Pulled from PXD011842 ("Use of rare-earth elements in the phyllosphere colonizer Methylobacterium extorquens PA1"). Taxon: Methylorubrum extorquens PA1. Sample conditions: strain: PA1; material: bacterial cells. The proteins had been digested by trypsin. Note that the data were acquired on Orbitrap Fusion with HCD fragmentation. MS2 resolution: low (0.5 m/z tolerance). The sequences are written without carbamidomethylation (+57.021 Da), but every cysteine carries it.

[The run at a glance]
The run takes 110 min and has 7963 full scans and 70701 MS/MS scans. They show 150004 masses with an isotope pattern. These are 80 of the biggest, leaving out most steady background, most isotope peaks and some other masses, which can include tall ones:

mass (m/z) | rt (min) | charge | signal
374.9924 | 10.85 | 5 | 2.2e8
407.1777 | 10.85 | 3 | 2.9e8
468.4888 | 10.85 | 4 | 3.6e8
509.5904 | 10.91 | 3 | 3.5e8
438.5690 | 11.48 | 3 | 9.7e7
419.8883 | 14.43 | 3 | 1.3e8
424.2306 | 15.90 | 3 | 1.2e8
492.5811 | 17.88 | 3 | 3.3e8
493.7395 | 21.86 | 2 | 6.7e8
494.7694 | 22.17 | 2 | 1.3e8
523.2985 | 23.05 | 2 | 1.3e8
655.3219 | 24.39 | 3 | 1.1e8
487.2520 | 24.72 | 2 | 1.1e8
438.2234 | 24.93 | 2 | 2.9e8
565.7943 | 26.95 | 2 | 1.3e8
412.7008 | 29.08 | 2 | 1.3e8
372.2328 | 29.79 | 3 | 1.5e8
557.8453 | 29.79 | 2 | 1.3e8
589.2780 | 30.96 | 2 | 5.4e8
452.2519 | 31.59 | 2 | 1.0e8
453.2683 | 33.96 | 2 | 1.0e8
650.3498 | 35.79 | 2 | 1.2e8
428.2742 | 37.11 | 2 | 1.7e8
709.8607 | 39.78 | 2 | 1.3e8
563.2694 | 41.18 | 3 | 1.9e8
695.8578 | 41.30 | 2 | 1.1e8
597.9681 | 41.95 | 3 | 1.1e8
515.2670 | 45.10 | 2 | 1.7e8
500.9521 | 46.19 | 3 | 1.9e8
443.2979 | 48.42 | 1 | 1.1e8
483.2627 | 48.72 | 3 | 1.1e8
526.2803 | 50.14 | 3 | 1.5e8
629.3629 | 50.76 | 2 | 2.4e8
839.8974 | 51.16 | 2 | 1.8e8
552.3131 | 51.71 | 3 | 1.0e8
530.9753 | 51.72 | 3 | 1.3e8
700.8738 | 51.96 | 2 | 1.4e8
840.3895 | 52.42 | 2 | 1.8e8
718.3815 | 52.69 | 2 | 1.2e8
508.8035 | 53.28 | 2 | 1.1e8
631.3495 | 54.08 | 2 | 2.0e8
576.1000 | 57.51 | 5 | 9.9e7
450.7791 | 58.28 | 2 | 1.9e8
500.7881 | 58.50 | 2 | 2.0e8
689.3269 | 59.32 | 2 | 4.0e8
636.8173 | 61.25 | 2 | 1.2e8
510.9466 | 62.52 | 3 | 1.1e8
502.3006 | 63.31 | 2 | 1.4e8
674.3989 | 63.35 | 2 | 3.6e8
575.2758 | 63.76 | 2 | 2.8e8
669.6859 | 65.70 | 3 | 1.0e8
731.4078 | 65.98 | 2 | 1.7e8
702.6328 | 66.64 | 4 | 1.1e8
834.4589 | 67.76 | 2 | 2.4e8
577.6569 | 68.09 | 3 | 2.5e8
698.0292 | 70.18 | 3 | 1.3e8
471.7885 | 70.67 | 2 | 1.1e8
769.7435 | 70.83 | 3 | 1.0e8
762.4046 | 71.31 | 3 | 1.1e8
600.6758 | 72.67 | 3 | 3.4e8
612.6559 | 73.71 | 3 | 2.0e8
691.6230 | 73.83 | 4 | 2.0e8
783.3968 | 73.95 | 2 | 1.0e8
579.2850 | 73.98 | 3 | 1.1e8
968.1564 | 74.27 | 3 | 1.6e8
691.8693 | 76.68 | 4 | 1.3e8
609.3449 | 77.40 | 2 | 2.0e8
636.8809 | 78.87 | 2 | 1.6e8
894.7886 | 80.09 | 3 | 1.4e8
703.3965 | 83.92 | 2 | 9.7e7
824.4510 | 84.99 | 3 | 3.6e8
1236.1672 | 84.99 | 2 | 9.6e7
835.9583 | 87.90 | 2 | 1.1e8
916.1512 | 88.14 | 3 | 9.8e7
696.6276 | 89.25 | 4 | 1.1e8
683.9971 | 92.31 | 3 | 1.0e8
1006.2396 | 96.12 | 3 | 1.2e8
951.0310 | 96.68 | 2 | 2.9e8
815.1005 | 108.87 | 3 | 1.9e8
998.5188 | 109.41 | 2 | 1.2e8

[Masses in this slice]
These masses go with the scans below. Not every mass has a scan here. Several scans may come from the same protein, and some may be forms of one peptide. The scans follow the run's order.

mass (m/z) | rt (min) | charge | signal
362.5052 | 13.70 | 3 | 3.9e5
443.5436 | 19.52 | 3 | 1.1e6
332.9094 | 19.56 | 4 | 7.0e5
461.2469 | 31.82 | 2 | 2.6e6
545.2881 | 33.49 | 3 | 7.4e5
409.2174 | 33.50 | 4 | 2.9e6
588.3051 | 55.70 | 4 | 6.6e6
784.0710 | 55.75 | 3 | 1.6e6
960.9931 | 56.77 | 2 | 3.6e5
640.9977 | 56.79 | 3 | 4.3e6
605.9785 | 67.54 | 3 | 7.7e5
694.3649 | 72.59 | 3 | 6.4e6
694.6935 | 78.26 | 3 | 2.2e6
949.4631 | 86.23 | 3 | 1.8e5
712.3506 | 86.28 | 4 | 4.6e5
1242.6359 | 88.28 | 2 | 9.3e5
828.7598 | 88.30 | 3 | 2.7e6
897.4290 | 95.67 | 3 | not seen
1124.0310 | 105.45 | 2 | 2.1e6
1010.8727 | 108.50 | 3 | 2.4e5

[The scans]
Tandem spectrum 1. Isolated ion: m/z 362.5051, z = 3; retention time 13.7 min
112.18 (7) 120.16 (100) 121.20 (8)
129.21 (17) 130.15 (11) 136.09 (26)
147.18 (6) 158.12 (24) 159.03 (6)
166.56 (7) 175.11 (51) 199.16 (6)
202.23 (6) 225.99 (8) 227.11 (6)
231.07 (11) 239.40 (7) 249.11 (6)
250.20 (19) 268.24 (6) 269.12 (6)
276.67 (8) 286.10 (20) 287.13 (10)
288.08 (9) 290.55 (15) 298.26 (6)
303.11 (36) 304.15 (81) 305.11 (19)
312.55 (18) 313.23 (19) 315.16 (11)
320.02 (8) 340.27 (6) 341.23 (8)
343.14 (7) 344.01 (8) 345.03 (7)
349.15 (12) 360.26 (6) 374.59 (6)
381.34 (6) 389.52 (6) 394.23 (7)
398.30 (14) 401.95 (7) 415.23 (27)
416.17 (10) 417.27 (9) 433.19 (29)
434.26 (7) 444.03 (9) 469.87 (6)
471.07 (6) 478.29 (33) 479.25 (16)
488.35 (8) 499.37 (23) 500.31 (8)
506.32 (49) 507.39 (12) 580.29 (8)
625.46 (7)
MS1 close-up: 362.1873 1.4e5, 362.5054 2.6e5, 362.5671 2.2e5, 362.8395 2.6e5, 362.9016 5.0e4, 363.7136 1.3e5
Possible sequences: none found

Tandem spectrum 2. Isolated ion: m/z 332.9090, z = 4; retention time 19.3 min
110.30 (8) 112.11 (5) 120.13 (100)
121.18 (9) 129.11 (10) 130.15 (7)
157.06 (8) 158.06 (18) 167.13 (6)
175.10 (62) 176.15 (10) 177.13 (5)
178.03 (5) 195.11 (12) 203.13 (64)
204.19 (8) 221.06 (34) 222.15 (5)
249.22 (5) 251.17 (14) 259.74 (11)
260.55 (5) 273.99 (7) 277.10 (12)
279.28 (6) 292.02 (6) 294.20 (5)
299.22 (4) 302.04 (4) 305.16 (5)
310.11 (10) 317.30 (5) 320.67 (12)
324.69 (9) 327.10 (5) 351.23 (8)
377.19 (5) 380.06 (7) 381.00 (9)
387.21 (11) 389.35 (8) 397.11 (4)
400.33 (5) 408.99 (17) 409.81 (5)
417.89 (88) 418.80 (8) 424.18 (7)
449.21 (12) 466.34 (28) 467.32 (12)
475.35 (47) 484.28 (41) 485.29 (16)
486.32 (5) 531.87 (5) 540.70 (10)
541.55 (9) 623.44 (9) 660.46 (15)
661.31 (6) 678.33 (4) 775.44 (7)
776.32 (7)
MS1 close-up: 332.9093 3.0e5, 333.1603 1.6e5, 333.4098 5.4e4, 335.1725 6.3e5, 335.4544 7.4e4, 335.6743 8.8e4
Possible sequences: {"TFMDGHRPPDR": 0.99}
From: D-glycerate dehydrogenase (BK022_06510, A0A1S1P7U0, Methylorubrum extorquens)
Peak labels:
110.30 (8) [?] 112.11 (5) [?] 120.13 (100) [imm F]
121.18 (9) [?] 129.11 (10) [?] 130.15 (7) [?]
157.06 (8) [?] 158.06 (18) [y(1)-17] 167.13 (6) [?]
175.10 (62) [y(1)] 176.15 (10) [?] 177.13 (5) [?]
178.03 (5) [?] 195.11 (12) [?] 203.13 (64) [?]
204.19 (8) [?] 221.06 (34) [a(2)] 222.15 (5) [?]
249.22 (5) [b(2)] 251.17 (14) [?] 259.74 (11) [?]
260.55 (5) [?] 273.99 (7) [?] 277.10 (12) [?]
279.28 (6) [?] 292.02 (6) [?] 294.20 (5) [?]
299.22 (4) [?] 302.04 (4) [?] 305.16 (5) [?]
310.11 (10) [?] 317.30 (5) [?] 320.67 (12) [y(5)^2+]
324.69 (9) [?] 327.10 (5) [?] 351.23 (8) [?]
377.19 (5) [?] 380.06 (7) [?] 381.00 (9) [?]
387.21 (11) [y(3)] 389.35 (8) [y(6)^2+] 397.11 (4) [?]
400.33 (5) [?] 408.99 (17) [?] 409.81 (5) [?]
417.89 (88) [y(7)^2+] 418.80 (8) [?] 424.18 (7) [?]
449.21 (12) [?] 466.34 (28) [y(4)-18 or y(8)-18^2+] 467.32 (12) [?]
475.35 (47) [y(8)^2+] 484.28 (41) [y(4)] 485.29 (16) [y(4) isotope]
486.32 (5) [?] 531.87 (5) [?] 540.70 (10) [y(9)^2+]
541.55 (9) [?] 623.44 (9) [?] 660.46 (15) [?]
661.31 (6) [?] 678.33 (4) [?] 775.44 (7) [?]
776.32 (7) [?]

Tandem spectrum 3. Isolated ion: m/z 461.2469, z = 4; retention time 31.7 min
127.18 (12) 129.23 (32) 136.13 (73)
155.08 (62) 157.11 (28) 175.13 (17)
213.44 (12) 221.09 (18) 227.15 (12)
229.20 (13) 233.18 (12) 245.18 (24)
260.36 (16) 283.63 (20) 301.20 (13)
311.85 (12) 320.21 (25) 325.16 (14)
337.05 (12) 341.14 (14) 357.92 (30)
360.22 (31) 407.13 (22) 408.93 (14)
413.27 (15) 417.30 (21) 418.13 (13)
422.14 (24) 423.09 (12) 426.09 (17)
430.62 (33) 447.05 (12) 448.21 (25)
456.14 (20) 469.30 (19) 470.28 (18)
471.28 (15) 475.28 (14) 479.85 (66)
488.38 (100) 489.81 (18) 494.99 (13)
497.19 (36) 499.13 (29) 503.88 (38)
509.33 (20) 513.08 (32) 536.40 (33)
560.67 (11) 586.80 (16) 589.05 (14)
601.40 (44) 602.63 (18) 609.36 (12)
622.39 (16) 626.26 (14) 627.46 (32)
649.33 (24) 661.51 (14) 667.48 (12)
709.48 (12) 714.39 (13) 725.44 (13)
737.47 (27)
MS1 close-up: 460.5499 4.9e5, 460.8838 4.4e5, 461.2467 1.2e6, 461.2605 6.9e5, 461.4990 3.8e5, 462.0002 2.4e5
Possible sequences: none found

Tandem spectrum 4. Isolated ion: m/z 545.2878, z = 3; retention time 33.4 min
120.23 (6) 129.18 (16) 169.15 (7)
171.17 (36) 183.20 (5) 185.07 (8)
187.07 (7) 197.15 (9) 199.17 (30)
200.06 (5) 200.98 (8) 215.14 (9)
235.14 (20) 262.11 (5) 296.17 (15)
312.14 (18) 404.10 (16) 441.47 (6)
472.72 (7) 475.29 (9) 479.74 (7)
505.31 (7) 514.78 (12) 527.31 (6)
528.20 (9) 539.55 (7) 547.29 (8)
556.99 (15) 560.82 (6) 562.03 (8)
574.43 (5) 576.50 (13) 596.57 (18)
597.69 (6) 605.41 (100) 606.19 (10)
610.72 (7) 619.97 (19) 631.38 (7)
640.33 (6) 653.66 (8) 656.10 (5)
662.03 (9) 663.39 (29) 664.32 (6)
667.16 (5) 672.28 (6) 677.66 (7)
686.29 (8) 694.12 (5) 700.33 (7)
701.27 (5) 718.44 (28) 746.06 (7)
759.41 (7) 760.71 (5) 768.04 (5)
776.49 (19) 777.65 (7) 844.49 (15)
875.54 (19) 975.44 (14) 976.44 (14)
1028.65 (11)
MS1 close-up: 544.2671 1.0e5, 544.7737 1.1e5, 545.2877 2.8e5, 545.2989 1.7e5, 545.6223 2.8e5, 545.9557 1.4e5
Possible sequences: {"VVLLPHMGSATHESR": 0.99}
From: D-glycerate dehydrogenase (BK022_06510, A0A1S1P7U0, Methylorubrum extorquens)
Peak labels:
120.23 (6) [?] 129.18 (16) [?] 169.15 (7) [?]
171.17 (36) [a(2)] 183.20 (5) [?] 185.07 (8) [?]
187.07 (7) [?] 197.15 (9) [?] 199.17 (30) [b(2)]
200.06 (5) [?] 200.98 (8) [?] 215.14 (9) [?]
235.14 (20) [?] 262.11 (5) [y(2)] 296.17 (15) [?]
312.14 (18) [b(3)] 404.10 (16) [y(11)^3+] 441.47 (6) [?]
472.72 (7) [?] 475.29 (9) [?] 479.74 (7) [?]
505.31 (7) [?] 514.78 (12) [?] 527.31 (6) [?]
528.20 (9) [y(4)] 539.55 (7) [?] 547.29 (8) [?]
556.99 (15) [y(10)^2+] 560.82 (6) [?] 562.03 (8) [?]
574.43 (5) [?] 576.50 (13) [?] 596.57 (18) [?]
597.69 (6) [?] 605.41 (100) [y(11)^2+] 606.19 (10) [?]
610.72 (7) [?] 619.97 (19) [?] 631.38 (7) [?]
640.33 (6) [?] 653.66 (8) [?] 656.10 (5) [?]
662.03 (9) [y(12)^2+] 663.39 (29) [?] 664.32 (6) [?]
667.16 (5) [?] 672.28 (6) [?] 677.66 (7) [?]
686.29 (8) [?] 694.12 (5) [?] 700.33 (7) [y(6)]
701.27 (5) [?] 718.44 (28) [y(13)^2+] 746.06 (7) [?]
759.41 (7) [?] 760.71 (5) [?] 768.04 (5) [y(14)^2+]
776.49 (19) [?] 777.65 (7) [?] 844.49 (15) [y(8)]
875.54 (19) [?] 975.44 (14) [y(9)] 976.44 (14) [?]
1028.65 (11) [?]

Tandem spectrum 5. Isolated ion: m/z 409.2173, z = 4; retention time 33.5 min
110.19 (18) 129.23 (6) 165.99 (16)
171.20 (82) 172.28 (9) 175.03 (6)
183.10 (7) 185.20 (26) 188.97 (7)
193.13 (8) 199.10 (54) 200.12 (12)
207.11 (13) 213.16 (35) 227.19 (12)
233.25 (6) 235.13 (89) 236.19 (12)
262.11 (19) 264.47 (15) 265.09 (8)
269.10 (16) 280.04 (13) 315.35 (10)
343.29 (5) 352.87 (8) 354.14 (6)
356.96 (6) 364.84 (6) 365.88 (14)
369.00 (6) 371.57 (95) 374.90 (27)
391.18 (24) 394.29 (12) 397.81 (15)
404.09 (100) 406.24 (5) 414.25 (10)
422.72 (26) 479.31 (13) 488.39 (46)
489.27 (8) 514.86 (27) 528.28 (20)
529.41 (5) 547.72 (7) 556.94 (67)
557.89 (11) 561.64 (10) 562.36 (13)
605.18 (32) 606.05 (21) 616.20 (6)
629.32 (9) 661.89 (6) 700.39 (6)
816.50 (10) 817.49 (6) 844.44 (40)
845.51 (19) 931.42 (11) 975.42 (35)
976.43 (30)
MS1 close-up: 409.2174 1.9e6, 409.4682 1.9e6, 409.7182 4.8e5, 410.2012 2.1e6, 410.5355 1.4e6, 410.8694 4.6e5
Same neutral mass as scan 4, in a different charge state and at about the same time. Recurring here: scan 4's y(2), y(4), y(6), y(8), y(9), y(10)^2+, y(11)^2+ and y(12)^2+.
Possible sequences: {"VVLLPHMGSATHESR": 0.99}
From: D-glycerate dehydrogenase (BK022_06510, A0A1S1P7U0, Methylorubrum extorquens)
Peak labels:
110.19 (18) [imm H] 129.23 (6) [?] 165.99 (16) [?]
171.20 (82) [a(2)] 172.28 (9) [?] 175.03 (6) [y(1)]
183.10 (7) [?] 185.20 (26) [?] 188.97 (7) [?]
193.13 (8) [?] 199.10 (54) [b(2)] 200.12 (12) [?]
207.11 (13) [?] 213.16 (35) [b(4)^2+] 227.19 (12) [?]
233.25 (6) [?] 235.13 (89) [?] 236.19 (12) [?]
262.11 (19) [y(2)] 264.47 (15) [?] 265.09 (8) [?]
269.10 (16) [?] 280.04 (13) [?] 315.35 (10) [y(5)^2+]
343.29 (5) [?] 352.87 (8) [?] 354.14 (6) [?]
356.96 (6) [?] 364.84 (6) [?] 365.88 (14) [?]
369.00 (6) [?] 371.57 (95) [y(10)^3+] 374.90 (27) [?]
391.18 (24) [y(3)] 394.29 (12) [y(7)^2+] 397.81 (15) [?]
404.09 (100) [?] 406.24 (5) [?] 414.25 (10) [?]
422.72 (26) [y(8)^2+] 479.31 (13) [y(9)-18^2+ or y(13)^3+] 488.39 (46) [y(9)^2+]
489.27 (8) [?] 514.86 (27) [?] 528.28 (20) [y(4)]
529.41 (5) [y(4) isotope] 547.72 (7) [y(10)-18^2+] 556.94 (67) [y(10)^2+]
557.89 (11) [?] 561.64 (10) [?] 562.36 (13) [?]
605.18 (32) [y(11)^2+] 606.05 (21) [?] 616.20 (6) [?]
629.32 (9) [y(5)] 661.89 (6) [y(12)^2+] 700.39 (6) [y(6)]
816.50 (10) [?] 817.49 (6) [?] 844.44 (40) [y(8)]
845.51 (19) [y(8) isotope] 931.42 (11) [?] 975.42 (35) [y(9)]
976.43 (30) [?]

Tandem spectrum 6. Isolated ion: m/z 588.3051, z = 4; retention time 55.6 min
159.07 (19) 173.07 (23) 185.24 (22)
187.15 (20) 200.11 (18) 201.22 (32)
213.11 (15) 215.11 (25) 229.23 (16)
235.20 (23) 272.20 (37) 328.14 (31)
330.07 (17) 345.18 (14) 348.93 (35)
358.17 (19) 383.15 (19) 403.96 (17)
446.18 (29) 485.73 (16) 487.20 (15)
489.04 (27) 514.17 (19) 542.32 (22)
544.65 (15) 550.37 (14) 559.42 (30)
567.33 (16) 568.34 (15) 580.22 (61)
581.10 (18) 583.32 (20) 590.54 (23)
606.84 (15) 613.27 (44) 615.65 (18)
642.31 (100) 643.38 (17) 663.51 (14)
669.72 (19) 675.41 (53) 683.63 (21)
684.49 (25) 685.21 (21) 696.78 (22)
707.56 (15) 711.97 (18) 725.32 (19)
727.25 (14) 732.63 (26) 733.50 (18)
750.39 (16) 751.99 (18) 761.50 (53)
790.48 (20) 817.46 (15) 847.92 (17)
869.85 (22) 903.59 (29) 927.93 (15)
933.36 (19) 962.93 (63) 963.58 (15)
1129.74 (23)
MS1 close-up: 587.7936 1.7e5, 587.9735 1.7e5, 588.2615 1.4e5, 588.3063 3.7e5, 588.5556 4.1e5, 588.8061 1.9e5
Possible sequences: {"VDIVSVNCPHTPATYHLLSAR": 0.99}
From: D-glycerate dehydrogenase (BK022_06510, A0A1S1P7U0, Methylorubrum extorquens)
Peak labels:
159.07 (19) [?] 173.07 (23) [?] 185.24 (22) [?]
187.15 (20) [a(2)] 200.11 (18) [?] 201.22 (32) [?]
213.11 (15) [?] 215.11 (25) [b(2)] 229.23 (16) [?]
235.20 (23) [?] 272.20 (37) [?] 328.14 (31) [b(3)]
330.07 (17) [?] 345.18 (14) [?] 348.93 (35) [y(6)^2+]
358.17 (19) [?] 383.15 (19) [?] 403.96 (17) [?]
446.18 (29) [y(4)] 485.73 (16) [?] 487.20 (15) [?]
489.04 (27) [?] 514.17 (19) [b(5)] 542.32 (22) [y(5)-17 or y(14)^3+]
544.65 (15) [?] 550.37 (14) [?] 559.42 (30) [y(5)]
567.33 (16) [?] 568.34 (15) [?] 580.22 (61) [y(15)^3+]
581.10 (18) [?] 583.32 (20) [?] 590.54 (23) [?]
606.84 (15) [?] 613.27 (44) [b(6) or y(16)^3+] 615.65 (18) [y(11)^2+]
642.31 (100) [y(17)^3+] 643.38 (17) [?] 663.51 (14) [?]
669.72 (19) [?] 675.41 (53) [?] 683.63 (21) [?]
684.49 (25) [?] 685.21 (21) [?] 696.78 (22) [?]
707.56 (15) [?] 711.97 (18) [?] 725.32 (19) [?]
727.25 (14) [b(7)] 732.63 (26) [y(13)^2+] 733.50 (18) [?]
750.39 (16) [?] 751.99 (18) [?] 761.50 (53) [?]
790.48 (20) [?] 817.46 (15) [?] 847.92 (17) [?]
869.85 (22) [y(15)^2+] 903.59 (29) [?] 927.93 (15) [?]
933.36 (19) [?] 962.93 (63) [y(17)^2+] 963.58 (15) [?]
1129.74 (23) [?]

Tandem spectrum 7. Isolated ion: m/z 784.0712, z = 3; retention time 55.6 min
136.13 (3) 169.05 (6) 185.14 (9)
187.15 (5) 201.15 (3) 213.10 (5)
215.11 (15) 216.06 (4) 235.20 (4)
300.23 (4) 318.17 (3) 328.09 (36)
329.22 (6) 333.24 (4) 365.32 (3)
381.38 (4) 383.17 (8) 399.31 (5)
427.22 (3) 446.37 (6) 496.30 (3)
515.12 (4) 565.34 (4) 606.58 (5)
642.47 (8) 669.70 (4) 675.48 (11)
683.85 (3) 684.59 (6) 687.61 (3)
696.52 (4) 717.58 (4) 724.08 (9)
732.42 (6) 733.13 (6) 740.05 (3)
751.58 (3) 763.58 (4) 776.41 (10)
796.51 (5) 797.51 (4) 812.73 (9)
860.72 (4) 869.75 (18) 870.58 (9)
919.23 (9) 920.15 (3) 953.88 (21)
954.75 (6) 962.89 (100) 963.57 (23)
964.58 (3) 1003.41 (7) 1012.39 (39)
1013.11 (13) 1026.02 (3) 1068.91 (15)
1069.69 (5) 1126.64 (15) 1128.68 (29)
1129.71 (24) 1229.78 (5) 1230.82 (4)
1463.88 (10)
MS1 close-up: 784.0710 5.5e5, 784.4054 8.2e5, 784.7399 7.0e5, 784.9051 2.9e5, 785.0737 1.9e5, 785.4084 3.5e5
The same neutral mass as scan 6, in a different charge state and at about the same time. The peaks in common include scan 6's b(2), b(3), y(4), y(13)^2+, y(15)^2+, y(17)^2+ and y(17)^3+.
Possible sequences: {"VDIVSVNCPHTPATYHLLSAR": 0.98}
From: D-glycerate dehydrogenase (BK022_06510, A0A1S1P7U0, Methylorubrum extorquens)
Peak labels:
136.13 (3) [imm Y] 169.05 (6) [?] 185.14 (9) [?]
187.15 (5) [a(2)] 201.15 (3) [?] 213.10 (5) [?]
215.11 (15) [b(2)] 216.06 (4) [?] 235.20 (4) [?]
300.23 (4) [a(3)] 318.17 (3) [?] 328.09 (36) [b(3)]
329.22 (6) [?] 333.24 (4) [y(3)] 365.32 (3) [?]
381.38 (4) [?] 383.17 (8) [?] 399.31 (5) [a(4)]
427.22 (3) [b(4)] 446.37 (6) [y(4)] 496.30 (3) [b(5)-18]
515.12 (4) [?] 565.34 (4) [?] 606.58 (5) [?]
642.47 (8) [y(17)^3+] 669.70 (4) [?] 675.48 (11) [?]
683.85 (3) [y(12)^2+] 684.59 (6) [?] 687.61 (3) [?]
696.52 (4) [y(6)] 717.58 (4) [?] 724.08 (9) [?]
732.42 (6) [y(13)^2+] 733.13 (6) [?] 740.05 (3) [?]
751.58 (3) [?] 763.58 (4) [?] 776.41 (10) [?]
796.51 (5) [?] 797.51 (4) [?] 812.73 (9) [y(14)^2+]
860.72 (4) [?] 869.75 (18) [y(15)^2+] 870.58 (9) [?]
919.23 (9) [y(16)^2+] 920.15 (3) [?] 953.88 (21) [y(17)-18^2+ or y(17)-17^2+]
954.75 (6) [?] 962.89 (100) [y(17)^2+] 963.57 (23) [?]
964.58 (3) [?] 1003.41 (7) [?] 1012.39 (39) [y(18)^2+]
1013.11 (13) [?] 1026.02 (3) [?] 1068.91 (15) [y(19)^2+]
1069.69 (5) [?] 1126.64 (15) [?] 1128.68 (29) [y(10)]
1129.71 (24) [y(10) isotope] 1229.78 (5) [y(11)] 1230.82 (4) [y(11) isotope]
1463.88 (10) [y(13)]

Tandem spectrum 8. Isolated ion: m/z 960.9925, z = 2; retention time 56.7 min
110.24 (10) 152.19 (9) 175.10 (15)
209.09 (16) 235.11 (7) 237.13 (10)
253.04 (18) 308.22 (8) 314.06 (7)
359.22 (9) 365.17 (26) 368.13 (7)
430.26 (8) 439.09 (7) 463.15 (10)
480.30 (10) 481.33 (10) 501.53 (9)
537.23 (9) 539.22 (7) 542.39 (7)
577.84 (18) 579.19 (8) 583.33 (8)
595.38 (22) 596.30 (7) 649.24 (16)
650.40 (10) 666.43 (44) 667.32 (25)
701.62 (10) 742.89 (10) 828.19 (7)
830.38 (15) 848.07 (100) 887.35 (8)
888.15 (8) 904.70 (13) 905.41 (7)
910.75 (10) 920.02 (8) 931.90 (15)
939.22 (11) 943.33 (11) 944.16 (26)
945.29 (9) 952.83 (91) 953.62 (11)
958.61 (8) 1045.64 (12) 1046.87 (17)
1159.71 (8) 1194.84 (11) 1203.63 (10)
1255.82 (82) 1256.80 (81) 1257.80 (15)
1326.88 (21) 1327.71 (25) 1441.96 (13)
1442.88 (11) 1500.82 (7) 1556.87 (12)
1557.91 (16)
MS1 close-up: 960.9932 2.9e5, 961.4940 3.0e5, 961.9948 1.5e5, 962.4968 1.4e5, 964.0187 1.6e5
Possible sequences: {"LNHDDAPLSQEALSAAIR": 0.99}
From: D-glycerate dehydrogenase (BK022_06510, A0A1S1P7U0, Methylorubrum extorquens)
Peak labels:
110.24 (10) [imm H] 152.19 (9) [?] 175.10 (15) [y(1)]
209.09 (16) [?] 235.11 (7) [?] 237.13 (10) [?]
253.04 (18) [?] 308.22 (8) [?] 314.06 (7) [?]
359.22 (9) [y(3)] 365.17 (26) [b(3)] 368.13 (7) [?]
430.26 (8) [y(4)] 439.09 (7) [?] 463.15 (10) [b(4)-17]
480.30 (10) [b(4)] 481.33 (10) [?] 501.53 (9) [?]
537.23 (9) [?] 539.22 (7) [?] 542.39 (7) [?]
577.84 (18) [?] 579.19 (8) [?] 583.33 (8) [?]
595.38 (22) [b(5)] 596.30 (7) [b(5) isotope] 649.24 (16) [b(6)-17]
650.40 (10) [?] 666.43 (44) [b(6)] 667.32 (25) [b(6) isotope]
701.62 (10) [y(7)] 742.89 (10) [?] 828.19 (7) [?]
830.38 (15) [y(8)] 848.07 (100) [?] 887.35 (8) [?]
888.15 (8) [?] 904.70 (13) [y(17)^2+] 905.41 (7) [?]
910.75 (10) [?] 920.02 (8) [?] 931.90 (15) [?]
939.22 (11) [?] 943.33 (11) [?] 944.16 (26) [?]
945.29 (9) [?] 952.83 (91) [?] 953.62 (11) [?]
958.61 (8) [y(9)] 1045.64 (12) [y(10)] 1046.87 (17) [?]
1159.71 (8) [?] 1194.84 (11) [?] 1203.63 (10) [b(11)-17]
1255.82 (82) [y(12)] 1256.80 (81) [y(12) isotope] 1257.80 (15) [?]
1326.88 (21) [y(13)] 1327.71 (25) [?] 1441.96 (13) [y(14)]
1442.88 (11) [y(14) isotope] 1500.82 (7) [?] 1556.87 (12) [y(15)]
1557.91 (16) [?]

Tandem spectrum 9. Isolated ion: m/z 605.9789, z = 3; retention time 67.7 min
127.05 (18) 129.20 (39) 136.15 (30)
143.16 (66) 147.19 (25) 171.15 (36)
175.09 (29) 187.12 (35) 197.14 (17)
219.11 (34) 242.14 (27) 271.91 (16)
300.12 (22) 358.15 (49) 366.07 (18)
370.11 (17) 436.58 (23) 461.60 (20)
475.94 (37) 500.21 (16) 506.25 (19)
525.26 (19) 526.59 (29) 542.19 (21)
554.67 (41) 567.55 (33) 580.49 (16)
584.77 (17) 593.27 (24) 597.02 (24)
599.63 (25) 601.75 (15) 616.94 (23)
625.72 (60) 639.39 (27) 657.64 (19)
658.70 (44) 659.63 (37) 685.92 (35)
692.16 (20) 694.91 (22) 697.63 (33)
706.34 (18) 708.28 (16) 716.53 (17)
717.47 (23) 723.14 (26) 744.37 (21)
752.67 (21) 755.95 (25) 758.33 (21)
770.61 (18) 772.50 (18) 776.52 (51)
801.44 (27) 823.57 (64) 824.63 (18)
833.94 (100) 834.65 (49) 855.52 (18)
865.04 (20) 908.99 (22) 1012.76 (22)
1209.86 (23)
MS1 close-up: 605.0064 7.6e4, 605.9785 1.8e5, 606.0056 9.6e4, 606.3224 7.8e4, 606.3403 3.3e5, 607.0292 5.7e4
Possible sequences: {"M(ox)VAELEDPYILIHEK": 0.20, "SRKPNPSQHNTAEPPR": 0.10, "none of these": 0.70}
The fragments do not clearly separate these candidates.
From: Chaperonin GroEL (groEL, A0A1S1NYT7, Methylorubrum extorquens), if the peptide is right
Peak labels for the leading candidate:
127.05 (18) [?] 129.20 (39) [y(1)-18] 136.15 (30) [imm Y]
143.16 (66) [?] 147.19 (25) [y(1)] 171.15 (36) [?]
175.09 (29) [?] 187.12 (35) [?] 197.14 (17) [?]
219.11 (34) [a(2)] 242.14 (27) [?] 271.91 (16) [?]
300.12 (22) [b(3)-18 or y(7)-18^3+] 358.15 (49) [?] 366.07 (18) [?]
370.11 (17) [?] 436.58 (23) [?] 461.60 (20) [?]
475.94 (37) [?] 500.21 (16) [?] 506.25 (19) [?]
525.26 (19) [?] 526.59 (29) [?] 542.19 (21) [b(5)-18]
554.67 (41) [?] 567.55 (33) [?] 580.49 (16) [b(10)-18^2+]
584.77 (17) [?] 593.27 (24) [?] 597.02 (24) [?]
599.63 (25) [?] 601.75 (15) [?] 616.94 (23) [?]
625.72 (60) [?] 639.39 (27) [y(5)] 657.64 (19) [?]
658.70 (44) [?] 659.63 (37) [?] 685.92 (35) [?]
692.16 (20) [?] 694.91 (22) [?] 697.63 (33) [?]
706.34 (18) [?] 708.28 (16) [?] 716.53 (17) [?]
717.47 (23) [?] 723.14 (26) [?] 744.37 (21) [?]
752.67 (21) [y(6)] 755.95 (25) [?] 758.33 (21) [?]
770.61 (18) [?] 772.50 (18) [?] 776.52 (51) [?]
801.44 (27) [?] 823.57 (64) [?] 824.63 (18) [?]
833.94 (100) [?] 834.65 (49) [?] 855.52 (18) [?]
865.04 (20) [?] 908.99 (22) [?] 1012.76 (22) [y(8)]
1209.86 (23) [?]

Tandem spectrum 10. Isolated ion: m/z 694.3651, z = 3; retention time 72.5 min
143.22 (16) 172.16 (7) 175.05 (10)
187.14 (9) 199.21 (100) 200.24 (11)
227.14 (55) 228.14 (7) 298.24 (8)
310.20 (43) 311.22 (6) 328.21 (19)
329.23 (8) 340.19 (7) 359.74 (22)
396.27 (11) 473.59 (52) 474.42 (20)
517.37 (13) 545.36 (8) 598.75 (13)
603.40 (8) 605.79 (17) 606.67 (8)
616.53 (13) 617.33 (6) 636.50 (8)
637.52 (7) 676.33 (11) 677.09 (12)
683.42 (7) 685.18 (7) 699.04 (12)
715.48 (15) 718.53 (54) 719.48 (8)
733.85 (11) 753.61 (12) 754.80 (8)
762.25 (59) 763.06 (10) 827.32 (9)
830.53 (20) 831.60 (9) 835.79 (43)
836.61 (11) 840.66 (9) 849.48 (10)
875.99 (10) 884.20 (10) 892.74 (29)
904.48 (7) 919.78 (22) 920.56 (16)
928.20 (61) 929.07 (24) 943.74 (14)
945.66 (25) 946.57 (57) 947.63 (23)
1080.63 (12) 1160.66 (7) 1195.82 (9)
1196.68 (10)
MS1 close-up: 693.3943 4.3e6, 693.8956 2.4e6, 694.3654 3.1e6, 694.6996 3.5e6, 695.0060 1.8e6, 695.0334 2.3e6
Possible sequences: {"LIANFGNGVDHIDVAGALER": 0.99}
From: D-glycerate dehydrogenase (BK022_06510, A0A1S1P7U0, Methylorubrum extorquens)
Peak labels:
143.22 (16) [?] 172.16 (7) [?] 175.05 (10) [y(1)]
187.14 (9) [?] 199.21 (100) [a(2)] 200.24 (11) [?]
227.14 (55) [b(2)] 228.14 (7) [?] 298.24 (8) [b(3)]
310.20 (43) [?] 311.22 (6) [?] 328.21 (19) [?]
329.23 (8) [?] 340.19 (7) [?] 359.74 (22) [?]
396.27 (11) [?] 473.59 (52) [?] 474.42 (20) [?]
517.37 (13) [?] 545.36 (8) [y(5)] 598.75 (13) [y(11)^2+]
603.40 (8) [?] 605.79 (17) [?] 606.67 (8) [?]
616.53 (13) [y(6) or b(6)] 617.33 (6) [?] 636.50 (8) [?]
637.52 (7) [?] 676.33 (11) [y(13)^2+] 677.09 (12) [?]
683.42 (7) [?] 685.18 (7) [?] 699.04 (12) [?]
715.48 (15) [y(7)] 718.53 (54) [?] 719.48 (8) [?]
733.85 (11) [y(14)^2+ or b(14)^2+] 753.61 (12) [?] 754.80 (8) [?]
762.25 (59) [y(15)^2+] 763.06 (10) [?] 827.32 (9) [?]
830.53 (20) [y(8)] 831.60 (9) [y(8) isotope] 835.79 (43) [y(16)^2+]
836.61 (11) [?] 840.66 (9) [?] 849.48 (10) [?]
875.99 (10) [?] 884.20 (10) [?] 892.74 (29) [y(17)^2+]
904.48 (7) [?] 919.78 (22) [?] 920.56 (16) [?]
928.20 (61) [y(18)^2+] 929.07 (24) [?] 943.74 (14) [y(9)]
945.66 (25) [?] 946.57 (57) [?] 947.63 (23) [?]
1080.63 (12) [y(10)] 1160.66 (7) [?] 1195.82 (9) [y(11)]
1196.68 (10) [?]

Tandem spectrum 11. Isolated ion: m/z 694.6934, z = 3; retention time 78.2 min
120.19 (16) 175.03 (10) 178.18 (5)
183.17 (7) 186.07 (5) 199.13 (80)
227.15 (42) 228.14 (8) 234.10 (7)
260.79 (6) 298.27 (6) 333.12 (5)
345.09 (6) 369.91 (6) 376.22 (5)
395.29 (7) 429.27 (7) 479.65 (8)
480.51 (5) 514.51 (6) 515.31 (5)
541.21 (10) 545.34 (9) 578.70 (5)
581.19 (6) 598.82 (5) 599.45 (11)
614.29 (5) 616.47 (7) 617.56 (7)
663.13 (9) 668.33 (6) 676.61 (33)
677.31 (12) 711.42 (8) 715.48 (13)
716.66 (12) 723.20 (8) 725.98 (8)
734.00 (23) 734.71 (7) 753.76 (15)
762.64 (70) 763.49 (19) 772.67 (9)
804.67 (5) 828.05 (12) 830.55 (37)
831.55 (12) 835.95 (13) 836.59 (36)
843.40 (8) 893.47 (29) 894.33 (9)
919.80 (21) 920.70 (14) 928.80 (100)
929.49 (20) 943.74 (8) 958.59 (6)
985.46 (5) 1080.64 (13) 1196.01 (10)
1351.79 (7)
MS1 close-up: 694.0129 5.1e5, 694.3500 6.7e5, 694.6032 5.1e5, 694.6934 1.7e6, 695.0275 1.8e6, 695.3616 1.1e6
Against scan 10, the neutral mass is about 0.98 Da heavier. Shared peaks include that scan's y(5), y(7), y(8), y(9), y(10), y(13)^2+, y(15)^2+ and y(16)^2+.
Possible sequences: {"LIANFGN(deam)GVDHIDVAGALER": 0.90}
From: D-glycerate dehydrogenase (BK022_06510, A0A1S1P7U0, Methylorubrum extorquens)
Peak labels:
120.19 (16) [imm F] 175.03 (10) [y(1)] 178.18 (5) [?]
183.17 (7) [?] 186.07 (5) [?] 199.13 (80) [a(2)]
227.15 (42) [b(2)] 228.14 (8) [?] 234.10 (7) [?]
260.79 (6) [?] 298.27 (6) [b(3)] 333.12 (5) [?]
345.09 (6) [?] 369.91 (6) [?] 376.22 (5) [?]
395.29 (7) [b(4)-17] 429.27 (7) [?] 479.65 (8) [?]
480.51 (5) [?] 514.51 (6) [?] 515.31 (5) [?]
541.21 (10) [y(10)^2+ or b(5)-18] 545.34 (9) [y(5)] 578.70 (5) [?]
581.19 (6) [?] 598.82 (5) [?] 599.45 (11) [b(6)-17 or y(6)-17]
614.29 (5) [?] 616.47 (7) [?] 617.56 (7) [?]
663.13 (9) [?] 668.33 (6) [?] 676.61 (33) [y(13)^2+]
677.31 (12) [?] 711.42 (8) [?] 715.48 (13) [y(7)]
716.66 (12) [?] 723.20 (8) [?] 725.98 (8) [?]
734.00 (23) [y(14)^2+ or b(14)^2+] 734.71 (7) [?] 753.76 (15) [?]
762.64 (70) [y(15)^2+] 763.49 (19) [?] 772.67 (9) [?]
804.67 (5) [?] 828.05 (12) [?] 830.55 (37) [y(8)]
831.55 (12) [y(8) isotope] 835.95 (13) [y(16)^2+] 836.59 (36) [?]
843.40 (8) [?] 893.47 (29) [?] 894.33 (9) [?]
919.80 (21) [?] 920.70 (14) [?] 928.80 (100) [y(18)^2+]
929.49 (20) [?] 943.74 (8) [y(9)] 958.59 (6) [?]
985.46 (5) [?] 1080.64 (13) [y(10)] 1196.01 (10) [?]
1351.79 (7) [y(13)]

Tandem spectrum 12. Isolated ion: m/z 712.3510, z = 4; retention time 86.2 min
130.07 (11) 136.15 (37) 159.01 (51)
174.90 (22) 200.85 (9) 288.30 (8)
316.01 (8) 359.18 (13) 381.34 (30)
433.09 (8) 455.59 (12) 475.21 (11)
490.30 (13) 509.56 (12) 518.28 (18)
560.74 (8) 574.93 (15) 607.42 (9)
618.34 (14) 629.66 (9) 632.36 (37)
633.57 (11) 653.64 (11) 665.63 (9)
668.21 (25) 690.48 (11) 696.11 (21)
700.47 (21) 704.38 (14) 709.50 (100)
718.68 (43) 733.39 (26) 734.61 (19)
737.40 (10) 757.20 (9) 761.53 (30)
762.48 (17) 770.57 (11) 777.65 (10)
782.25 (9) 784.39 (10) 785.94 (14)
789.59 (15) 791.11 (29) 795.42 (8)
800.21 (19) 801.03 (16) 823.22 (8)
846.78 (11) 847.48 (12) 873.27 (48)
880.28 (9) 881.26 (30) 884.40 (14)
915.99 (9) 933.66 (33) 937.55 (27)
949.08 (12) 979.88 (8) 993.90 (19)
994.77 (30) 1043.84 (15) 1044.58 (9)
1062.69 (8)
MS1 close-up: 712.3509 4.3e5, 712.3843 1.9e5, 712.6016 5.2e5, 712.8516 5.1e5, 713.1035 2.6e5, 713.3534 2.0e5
Possible sequences: {"RVPSHIEESLDATYWESLDQMLAR": 0.99}
From: D-glycerate dehydrogenase (BK022_06510, A0A1S1P7U0, Methylorubrum extorquens)
Peak labels:
130.07 (11) [?] 136.15 (37) [imm Y] 159.01 (51) [imm W]
174.90 (22) [?] 200.85 (9) [?] 288.30 (8) [?]
316.01 (8) [?] 359.18 (13) [y(3)] 381.34 (30) [?]
433.09 (8) [?] 455.59 (12) [?] 475.21 (11) [?]
490.30 (13) [y(4)] 509.56 (12) [?] 518.28 (18) [b(9)^2+]
560.74 (8) [?] 574.93 (15) [b(10)^2+] 607.42 (9) [?]
618.34 (14) [y(5)] 629.66 (9) [?] 632.36 (37) [b(11)^2+]
633.57 (11) [?] 653.64 (11) [?] 665.63 (9) [?]
668.21 (25) [?] 690.48 (11) [b(6)] 696.11 (21) [?]
700.47 (21) [?] 704.38 (14) [?] 709.50 (100) [b(13)-18^2+]
718.68 (43) [b(13)^2+] 733.39 (26) [y(6)] 734.61 (19) [?]
737.40 (10) [?] 757.20 (9) [y(12)^2+] 761.53 (30) [?]
762.48 (17) [?] 770.57 (11) [?] 777.65 (10) [?]
782.25 (9) [?] 784.39 (10) [?] 785.94 (14) [?]
789.59 (15) [?] 791.11 (29) [?] 795.42 (8) [?]
800.21 (19) [b(14)^2+] 801.03 (16) [?] 823.22 (8) [?]
846.78 (11) [?] 847.48 (12) [?] 873.27 (48) [?]
880.28 (9) [?] 881.26 (30) [?] 884.40 (14) [?]
915.99 (9) [?] 933.66 (33) [y(8)] 937.55 (27) [?]
949.08 (12) [?] 979.88 (8) [?] 993.90 (19) [?]
994.77 (30) [?] 1043.84 (15) [?] 1044.58 (9) [y(9)-18]
1062.69 (8) [y(9)]

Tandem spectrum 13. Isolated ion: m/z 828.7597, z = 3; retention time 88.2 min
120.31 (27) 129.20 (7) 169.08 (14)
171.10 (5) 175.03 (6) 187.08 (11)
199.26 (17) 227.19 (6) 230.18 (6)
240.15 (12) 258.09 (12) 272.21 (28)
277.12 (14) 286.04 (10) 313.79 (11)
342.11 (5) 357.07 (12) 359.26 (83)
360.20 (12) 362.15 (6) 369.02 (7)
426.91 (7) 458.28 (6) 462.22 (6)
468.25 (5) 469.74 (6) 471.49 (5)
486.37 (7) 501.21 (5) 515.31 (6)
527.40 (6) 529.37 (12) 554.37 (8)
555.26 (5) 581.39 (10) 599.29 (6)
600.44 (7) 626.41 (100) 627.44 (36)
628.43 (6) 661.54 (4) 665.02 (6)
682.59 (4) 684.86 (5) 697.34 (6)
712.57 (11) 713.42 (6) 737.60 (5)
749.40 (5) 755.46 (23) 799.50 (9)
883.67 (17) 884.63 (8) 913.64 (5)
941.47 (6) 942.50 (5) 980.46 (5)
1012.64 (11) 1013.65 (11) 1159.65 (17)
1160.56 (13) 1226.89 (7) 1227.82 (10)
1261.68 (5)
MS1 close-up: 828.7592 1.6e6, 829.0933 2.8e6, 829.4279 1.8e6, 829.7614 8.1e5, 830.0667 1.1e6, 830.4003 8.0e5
Possible sequences: {"LIEGGEISAAGLDVFEQEPAVSPR": 0.99}
From: D-glycerate dehydrogenase (BK022_06510, A0A1S1P7U0, Methylorubrum extorquens)
Peak labels:
120.31 (27) [imm F] 129.20 (7) [?] 169.08 (14) [?]
171.10 (5) [?] 175.03 (6) [y(1)] 187.08 (11) [?]
199.26 (17) [a(2)] 227.19 (6) [b(2)] 230.18 (6) [?]
240.15 (12) [?] 258.09 (12) [?] 272.21 (28) [y(2)]
277.12 (14) [?] 286.04 (10) [?] 313.79 (11) [y(6)^2+]
342.11 (5) [?] 357.07 (12) [?] 359.26 (83) [y(3)]
360.20 (12) [y(3) isotope] 362.15 (6) [?] 369.02 (7) [?]
426.91 (7) [?] 458.28 (6) [y(4)] 462.22 (6) [?]
468.25 (5) [?] 469.74 (6) [?] 471.49 (5) [?]
486.37 (7) [?] 501.21 (5) [?] 515.31 (6) [?]
527.40 (6) [?] 529.37 (12) [y(5)] 554.37 (8) [?]
555.26 (5) [?] 581.39 (10) [b(6)-18] 599.29 (6) [b(6)]
600.44 (7) [?] 626.41 (100) [y(6)] 627.44 (36) [y(6) isotope]
628.43 (6) [?] 661.54 (4) [?] 665.02 (6) [?]
682.59 (4) [?] 684.86 (5) [?] 697.34 (6) [?]
712.57 (11) [b(7)] 713.42 (6) [b(7) isotope] 737.60 (5) [?]
749.40 (5) [?] 755.46 (23) [y(7)] 799.50 (9) [b(8)]
883.67 (17) [y(8)] 884.63 (8) [y(8) isotope] 913.64 (5) [?]
941.47 (6) [b(10)] 942.50 (5) [?] 980.46 (5) [b(11)-18]
1012.64 (11) [y(9)] 1013.65 (11) [?] 1159.65 (17) [y(10)]
1160.56 (13) [y(10) isotope] 1226.89 (7) [?] 1227.82 (10) [?]
1261.68 (5) [?]

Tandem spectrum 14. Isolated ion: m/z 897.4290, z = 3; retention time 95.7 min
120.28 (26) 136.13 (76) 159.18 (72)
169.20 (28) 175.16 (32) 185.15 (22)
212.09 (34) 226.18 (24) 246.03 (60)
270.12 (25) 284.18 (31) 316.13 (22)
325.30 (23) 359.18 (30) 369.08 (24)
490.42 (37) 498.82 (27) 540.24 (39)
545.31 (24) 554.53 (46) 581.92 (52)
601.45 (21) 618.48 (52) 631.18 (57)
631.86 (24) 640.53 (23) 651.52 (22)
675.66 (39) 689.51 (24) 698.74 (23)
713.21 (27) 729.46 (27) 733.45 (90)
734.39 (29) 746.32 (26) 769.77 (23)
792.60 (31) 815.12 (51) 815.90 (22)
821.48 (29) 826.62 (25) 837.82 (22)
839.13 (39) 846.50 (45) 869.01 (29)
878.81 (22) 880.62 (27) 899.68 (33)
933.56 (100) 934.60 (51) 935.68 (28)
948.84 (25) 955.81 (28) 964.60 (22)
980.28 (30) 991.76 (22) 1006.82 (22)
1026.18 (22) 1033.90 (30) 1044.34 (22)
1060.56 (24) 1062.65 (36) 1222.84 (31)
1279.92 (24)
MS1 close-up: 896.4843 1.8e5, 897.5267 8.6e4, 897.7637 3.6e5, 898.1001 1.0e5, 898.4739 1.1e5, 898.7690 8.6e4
Relative to scan 12, this peptide measures about 156.11 Da lighter. Recurring here: that scan's y(3), y(4), y(5), y(6), y(8) and y(9). Shifted by that mass, divided by the ion's charge: scan 12's b(11)^2+ to 554.53 (b(10)^2+ here), b(13)^2+ to 640.53 (b(12)^2+ here).
Possible sequences: {"VPSHIEESLDATYWESLDQMLAR": 0.99}
From: D-glycerate dehydrogenase (BK022_06510, A0A1S1P7U0, Methylorubrum extorquens)
Peak labels:
120.28 (26) [?] 136.13 (76) [imm Y] 159.18 (72) [imm W]
169.20 (28) [a(2)] 175.16 (32) [y(1)] 185.15 (22) [?]
212.09 (34) [?] 226.18 (24) [?] 246.03 (60) [y(2)]
270.12 (25) [?] 284.18 (31) [b(3)] 316.13 (22) [?]
325.30 (23) [?] 359.18 (30) [y(3)] 369.08 (24) [?]
490.42 (37) [y(4)] 498.82 (27) [?] 540.24 (39) [?]
545.31 (24) [?] 554.53 (46) [b(10)^2+] 581.92 (52) [?]
601.45 (21) [y(5)-17] 618.48 (52) [y(5)] 631.18 (57) [?]
631.86 (24) [?] 640.53 (23) [b(12)^2+] 651.52 (22) [?]
675.66 (39) [?] 689.51 (24) [?] 698.74 (23) [?]
713.21 (27) [?] 729.46 (27) [?] 733.45 (90) [y(6)]
734.39 (29) [y(6) isotope] 746.32 (26) [?] 769.77 (23) [?]
792.60 (31) [y(13)^2+ or b(7)] 815.12 (51) [b(14)^2+] 815.90 (22) [?]
821.48 (29) [?] 826.62 (25) [?] 837.82 (22) [?]
839.13 (39) [?] 846.50 (45) [y(7)] 869.01 (29) [?]
878.81 (22) [?] 880.62 (27) [?] 899.68 (33) [?]
933.56 (100) [y(8)] 934.60 (51) [y(8) isotope] 935.68 (28) [?]
948.84 (25) [?] 955.81 (28) [?] 964.60 (22) [a(9)]
980.28 (30) [?] 991.76 (22) [?] 1006.82 (22) [?]
1026.18 (22) [?] 1033.90 (30) [?] 1044.34 (22) [?]
1060.56 (24) [?] 1062.65 (36) [y(9)] 1222.84 (31) [?]
1279.92 (24) [?]

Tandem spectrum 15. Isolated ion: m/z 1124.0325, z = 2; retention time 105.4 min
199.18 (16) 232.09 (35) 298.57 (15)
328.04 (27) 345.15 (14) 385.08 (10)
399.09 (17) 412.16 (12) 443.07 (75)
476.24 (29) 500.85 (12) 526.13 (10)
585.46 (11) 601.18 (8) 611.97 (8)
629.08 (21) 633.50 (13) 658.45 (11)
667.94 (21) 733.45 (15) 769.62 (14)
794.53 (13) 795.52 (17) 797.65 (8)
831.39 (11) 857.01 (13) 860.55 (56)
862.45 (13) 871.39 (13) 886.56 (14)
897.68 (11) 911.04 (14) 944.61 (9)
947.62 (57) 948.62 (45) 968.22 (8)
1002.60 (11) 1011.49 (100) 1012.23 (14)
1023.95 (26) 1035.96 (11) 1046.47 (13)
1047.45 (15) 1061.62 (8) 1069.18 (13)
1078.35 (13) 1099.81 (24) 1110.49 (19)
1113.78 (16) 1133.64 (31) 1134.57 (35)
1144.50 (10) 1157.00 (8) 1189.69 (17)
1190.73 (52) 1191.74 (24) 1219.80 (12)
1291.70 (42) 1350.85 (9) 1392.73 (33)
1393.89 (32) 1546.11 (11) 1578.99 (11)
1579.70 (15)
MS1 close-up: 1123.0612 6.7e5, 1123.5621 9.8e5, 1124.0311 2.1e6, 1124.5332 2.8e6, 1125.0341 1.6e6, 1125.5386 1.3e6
Possible sequences: {"IIPDDDWTTGWSPTWMLGR": 0.99}
From: D-glycerate dehydrogenase (BK022_06510, A0A1S1P7U0, Methylorubrum extorquens)
Peak labels:
199.18 (16) [a(2)] 232.09 (35) [y(2)] 298.57 (15) [?]
328.04 (27) [?] 345.15 (14) [?] 385.08 (10) [?]
399.09 (17) [?] 412.16 (12) [?] 443.07 (75) [?]
476.24 (29) [y(4)] 500.85 (12) [?] 526.13 (10) [?]
585.46 (11) [?] 601.18 (8) [?] 611.97 (8) [?]
629.08 (21) [?] 633.50 (13) [?] 658.45 (11) [?]
667.94 (21) [?] 733.45 (15) [?] 769.62 (14) [?]
794.53 (13) [?] 795.52 (17) [?] 797.65 (8) [?]
831.39 (11) [?] 857.01 (13) [?] 860.55 (56) [y(7)]
862.45 (13) [?] 871.39 (13) [?] 886.56 (14) [?]
897.68 (11) [?] 911.04 (14) [?] 944.61 (9) [?]
947.62 (57) [y(8)] 948.62 (45) [?] 968.22 (8) [?]
1002.60 (11) [?] 1011.49 (100) [?] 1012.23 (14) [?]
1023.95 (26) [?] 1035.96 (11) [?] 1046.47 (13) [?]
1047.45 (15) [?] 1061.62 (8) [?] 1069.18 (13) [?]
1078.35 (13) [?] 1099.81 (24) [?] 1110.49 (19) [?]
1113.78 (16) [?] 1133.64 (31) [y(9)] 1134.57 (35) [?]
1144.50 (10) [?] 1157.00 (8) [?] 1189.69 (17) [?]
1190.73 (52) [y(10)] 1191.74 (24) [y(10) isotope] 1219.80 (12) [?]
1291.70 (42) [y(11)] 1350.85 (9) [?] 1392.73 (33) [y(12)]
1393.89 (32) [y(12) isotope] 1546.11 (11) [?] 1578.99 (11) [?]
1579.70 (15) [?]

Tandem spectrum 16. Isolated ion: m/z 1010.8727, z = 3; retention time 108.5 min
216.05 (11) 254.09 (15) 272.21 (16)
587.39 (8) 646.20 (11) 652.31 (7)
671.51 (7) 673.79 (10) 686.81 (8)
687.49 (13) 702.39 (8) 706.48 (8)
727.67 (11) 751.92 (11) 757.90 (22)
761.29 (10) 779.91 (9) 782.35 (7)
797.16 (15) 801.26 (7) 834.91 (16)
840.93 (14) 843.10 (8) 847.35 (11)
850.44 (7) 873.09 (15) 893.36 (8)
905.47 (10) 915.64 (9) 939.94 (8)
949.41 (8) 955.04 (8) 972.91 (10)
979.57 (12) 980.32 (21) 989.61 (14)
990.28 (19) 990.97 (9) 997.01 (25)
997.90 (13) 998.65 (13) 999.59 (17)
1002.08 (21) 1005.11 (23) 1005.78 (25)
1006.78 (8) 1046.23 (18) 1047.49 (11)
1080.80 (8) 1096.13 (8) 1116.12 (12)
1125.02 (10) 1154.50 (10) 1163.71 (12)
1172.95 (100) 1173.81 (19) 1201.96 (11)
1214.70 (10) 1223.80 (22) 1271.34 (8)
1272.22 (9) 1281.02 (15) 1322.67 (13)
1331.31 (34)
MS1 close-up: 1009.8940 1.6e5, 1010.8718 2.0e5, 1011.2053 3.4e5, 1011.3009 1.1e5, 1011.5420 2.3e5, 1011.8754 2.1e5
Possible sequences: {"GITVTNTPGVLTEDTADMTMALILAVARR": 0.80, "none of these": 0.20}
From: D-glycerate dehydrogenase (BK022_06510, A0A1S1P7U0, Methylorubrum extorquens), if the peptide is right
Peak labels:
216.05 (11) [?] 254.09 (15) [b(3)-18] 272.21 (16) [b(3)]
587.39 (8) [?] 646.20 (11) [?] 652.31 (7) [?]
671.51 (7) [?] 673.79 (10) [?] 686.81 (8) [?]
687.49 (13) [b(7)] 702.39 (8) [?] 706.48 (8) [?]
727.67 (11) [?] 751.92 (11) [?] 757.90 (22) [?]
761.29 (10) [?] 779.91 (9) [?] 782.35 (7) [y(22)^3+]
797.16 (15) [?] 801.26 (7) [?] 834.91 (16) [?]
840.93 (14) [?] 843.10 (8) [?] 847.35 (11) [?]
850.44 (7) [?] 873.09 (15) [?] 893.36 (8) [?]
905.47 (10) [?] 915.64 (9) [?] 939.94 (8) [?]
949.41 (8) [?] 955.04 (8) [?] 972.91 (10) [?]
979.57 (12) [?] 980.32 (21) [?] 989.61 (14) [y(18)^2+]
990.28 (19) [?] 990.97 (9) [?] 997.01 (25) [?]
997.90 (13) [?] 998.65 (13) [?] 999.59 (17) [?]
1002.08 (21) [?] 1005.11 (23) [p-18^3+] 1005.78 (25) [?]
1006.78 (8) [?] 1046.23 (18) [y(19)^2+] 1047.49 (11) [?]
1080.80 (8) [?] 1096.13 (8) [?] 1116.12 (12) [?]
1125.02 (10) [?] 1154.50 (10) [b(12)] 1163.71 (12) [?]
1172.95 (100) [y(22)^2+] 1173.81 (19) [?] 1201.96 (11) [?]
1214.70 (10) [y(11)] 1223.80 (22) [?] 1271.34 (8) [y(24)-18^2+]
1272.22 (9) [?] 1281.02 (15) [?] 1322.67 (13) [?]
1331.31 (34) [?]

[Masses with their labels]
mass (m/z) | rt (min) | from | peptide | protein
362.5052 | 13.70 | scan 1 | unknown | -
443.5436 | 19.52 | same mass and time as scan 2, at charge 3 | TFMDGHRPPDR | D-glycerate dehydrogenase (A0A1S1P7U0)
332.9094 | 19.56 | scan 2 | TFMDGHRPPDR | D-glycerate dehydrogenase (A0A1S1P7U0)
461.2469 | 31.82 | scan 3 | unknown | -
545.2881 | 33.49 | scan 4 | VVLLPHMGSATHESR | D-glycerate dehydrogenase (A0A1S1P7U0)
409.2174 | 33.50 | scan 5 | VVLLPHMGSATHESR | D-glycerate dehydrogenase (A0A1S1P7U0)
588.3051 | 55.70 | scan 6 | VDIVSVNCPHTPATYHLLSAR | D-glycerate dehydrogenase (A0A1S1P7U0)
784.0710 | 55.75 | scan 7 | VDIVSVNCPHTPATYHLLSAR | D-glycerate dehydrogenase (A0A1S1P7U0)
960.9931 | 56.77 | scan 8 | LNHDDAPLSQEALSAAIR | D-glycerate dehydrogenase (A0A1S1P7U0)
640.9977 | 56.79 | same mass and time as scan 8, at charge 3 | LNHDDAPLSQEALSAAIR | D-glycerate dehydrogenase (A0A1S1P7U0)
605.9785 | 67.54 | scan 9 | M(ox)VAELEDPYILIHEK (only a guess) | groEL, if the peptide is right
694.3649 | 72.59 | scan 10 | LIANFGNGVDHIDVAGALER | D-glycerate dehydrogenase (A0A1S1P7U0)
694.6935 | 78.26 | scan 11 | LIANFGN(deam)GVDHIDVAGALER | D-glycerate dehydrogenase (A0A1S1P7U0)
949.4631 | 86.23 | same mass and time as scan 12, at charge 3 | RVPSHIEESLDATYWESLDQMLAR | D-glycerate dehydrogenase (A0A1S1P7U0)
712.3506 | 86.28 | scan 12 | RVPSHIEESLDATYWESLDQMLAR | D-glycerate dehydrogenase (A0A1S1P7U0)
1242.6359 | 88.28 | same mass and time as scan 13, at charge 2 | LIEGGEISAAGLDVFEQEPAVSPR | D-glycerate dehydrogenase (A0A1S1P7U0)
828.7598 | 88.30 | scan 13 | LIEGGEISAAGLDVFEQEPAVSPR | D-glycerate dehydrogenase (A0A1S1P7U0)
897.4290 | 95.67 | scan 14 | VPSHIEESLDATYWESLDQMLAR | D-glycerate dehydrogenase (A0A1S1P7U0)
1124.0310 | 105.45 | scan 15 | IIPDDDWTTGWSPTWMLGR | D-glycerate dehydrogenase (A0A1S1P7U0)
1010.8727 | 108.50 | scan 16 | GITVTNTPGVLTEDTADMTMALILAVARR (uncertain) | D-glycerate dehydrogenase (A0A1S1P7U0), if the peptide is right

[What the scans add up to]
- Scans 2, 4, 5, 6, 7, 8, 10, 11, 12, 13, 14 and 15: 9 peptides of D-glycerate dehydrogenase (BK022_06510, A0A1S1P7U0, Methylorubrum extorquens). These scans cover residues 32-49, 76-95, 131-149, 186-230, 258-281, 291-305 and 318-328 of its 334 residues. Scan 16 may belong here too.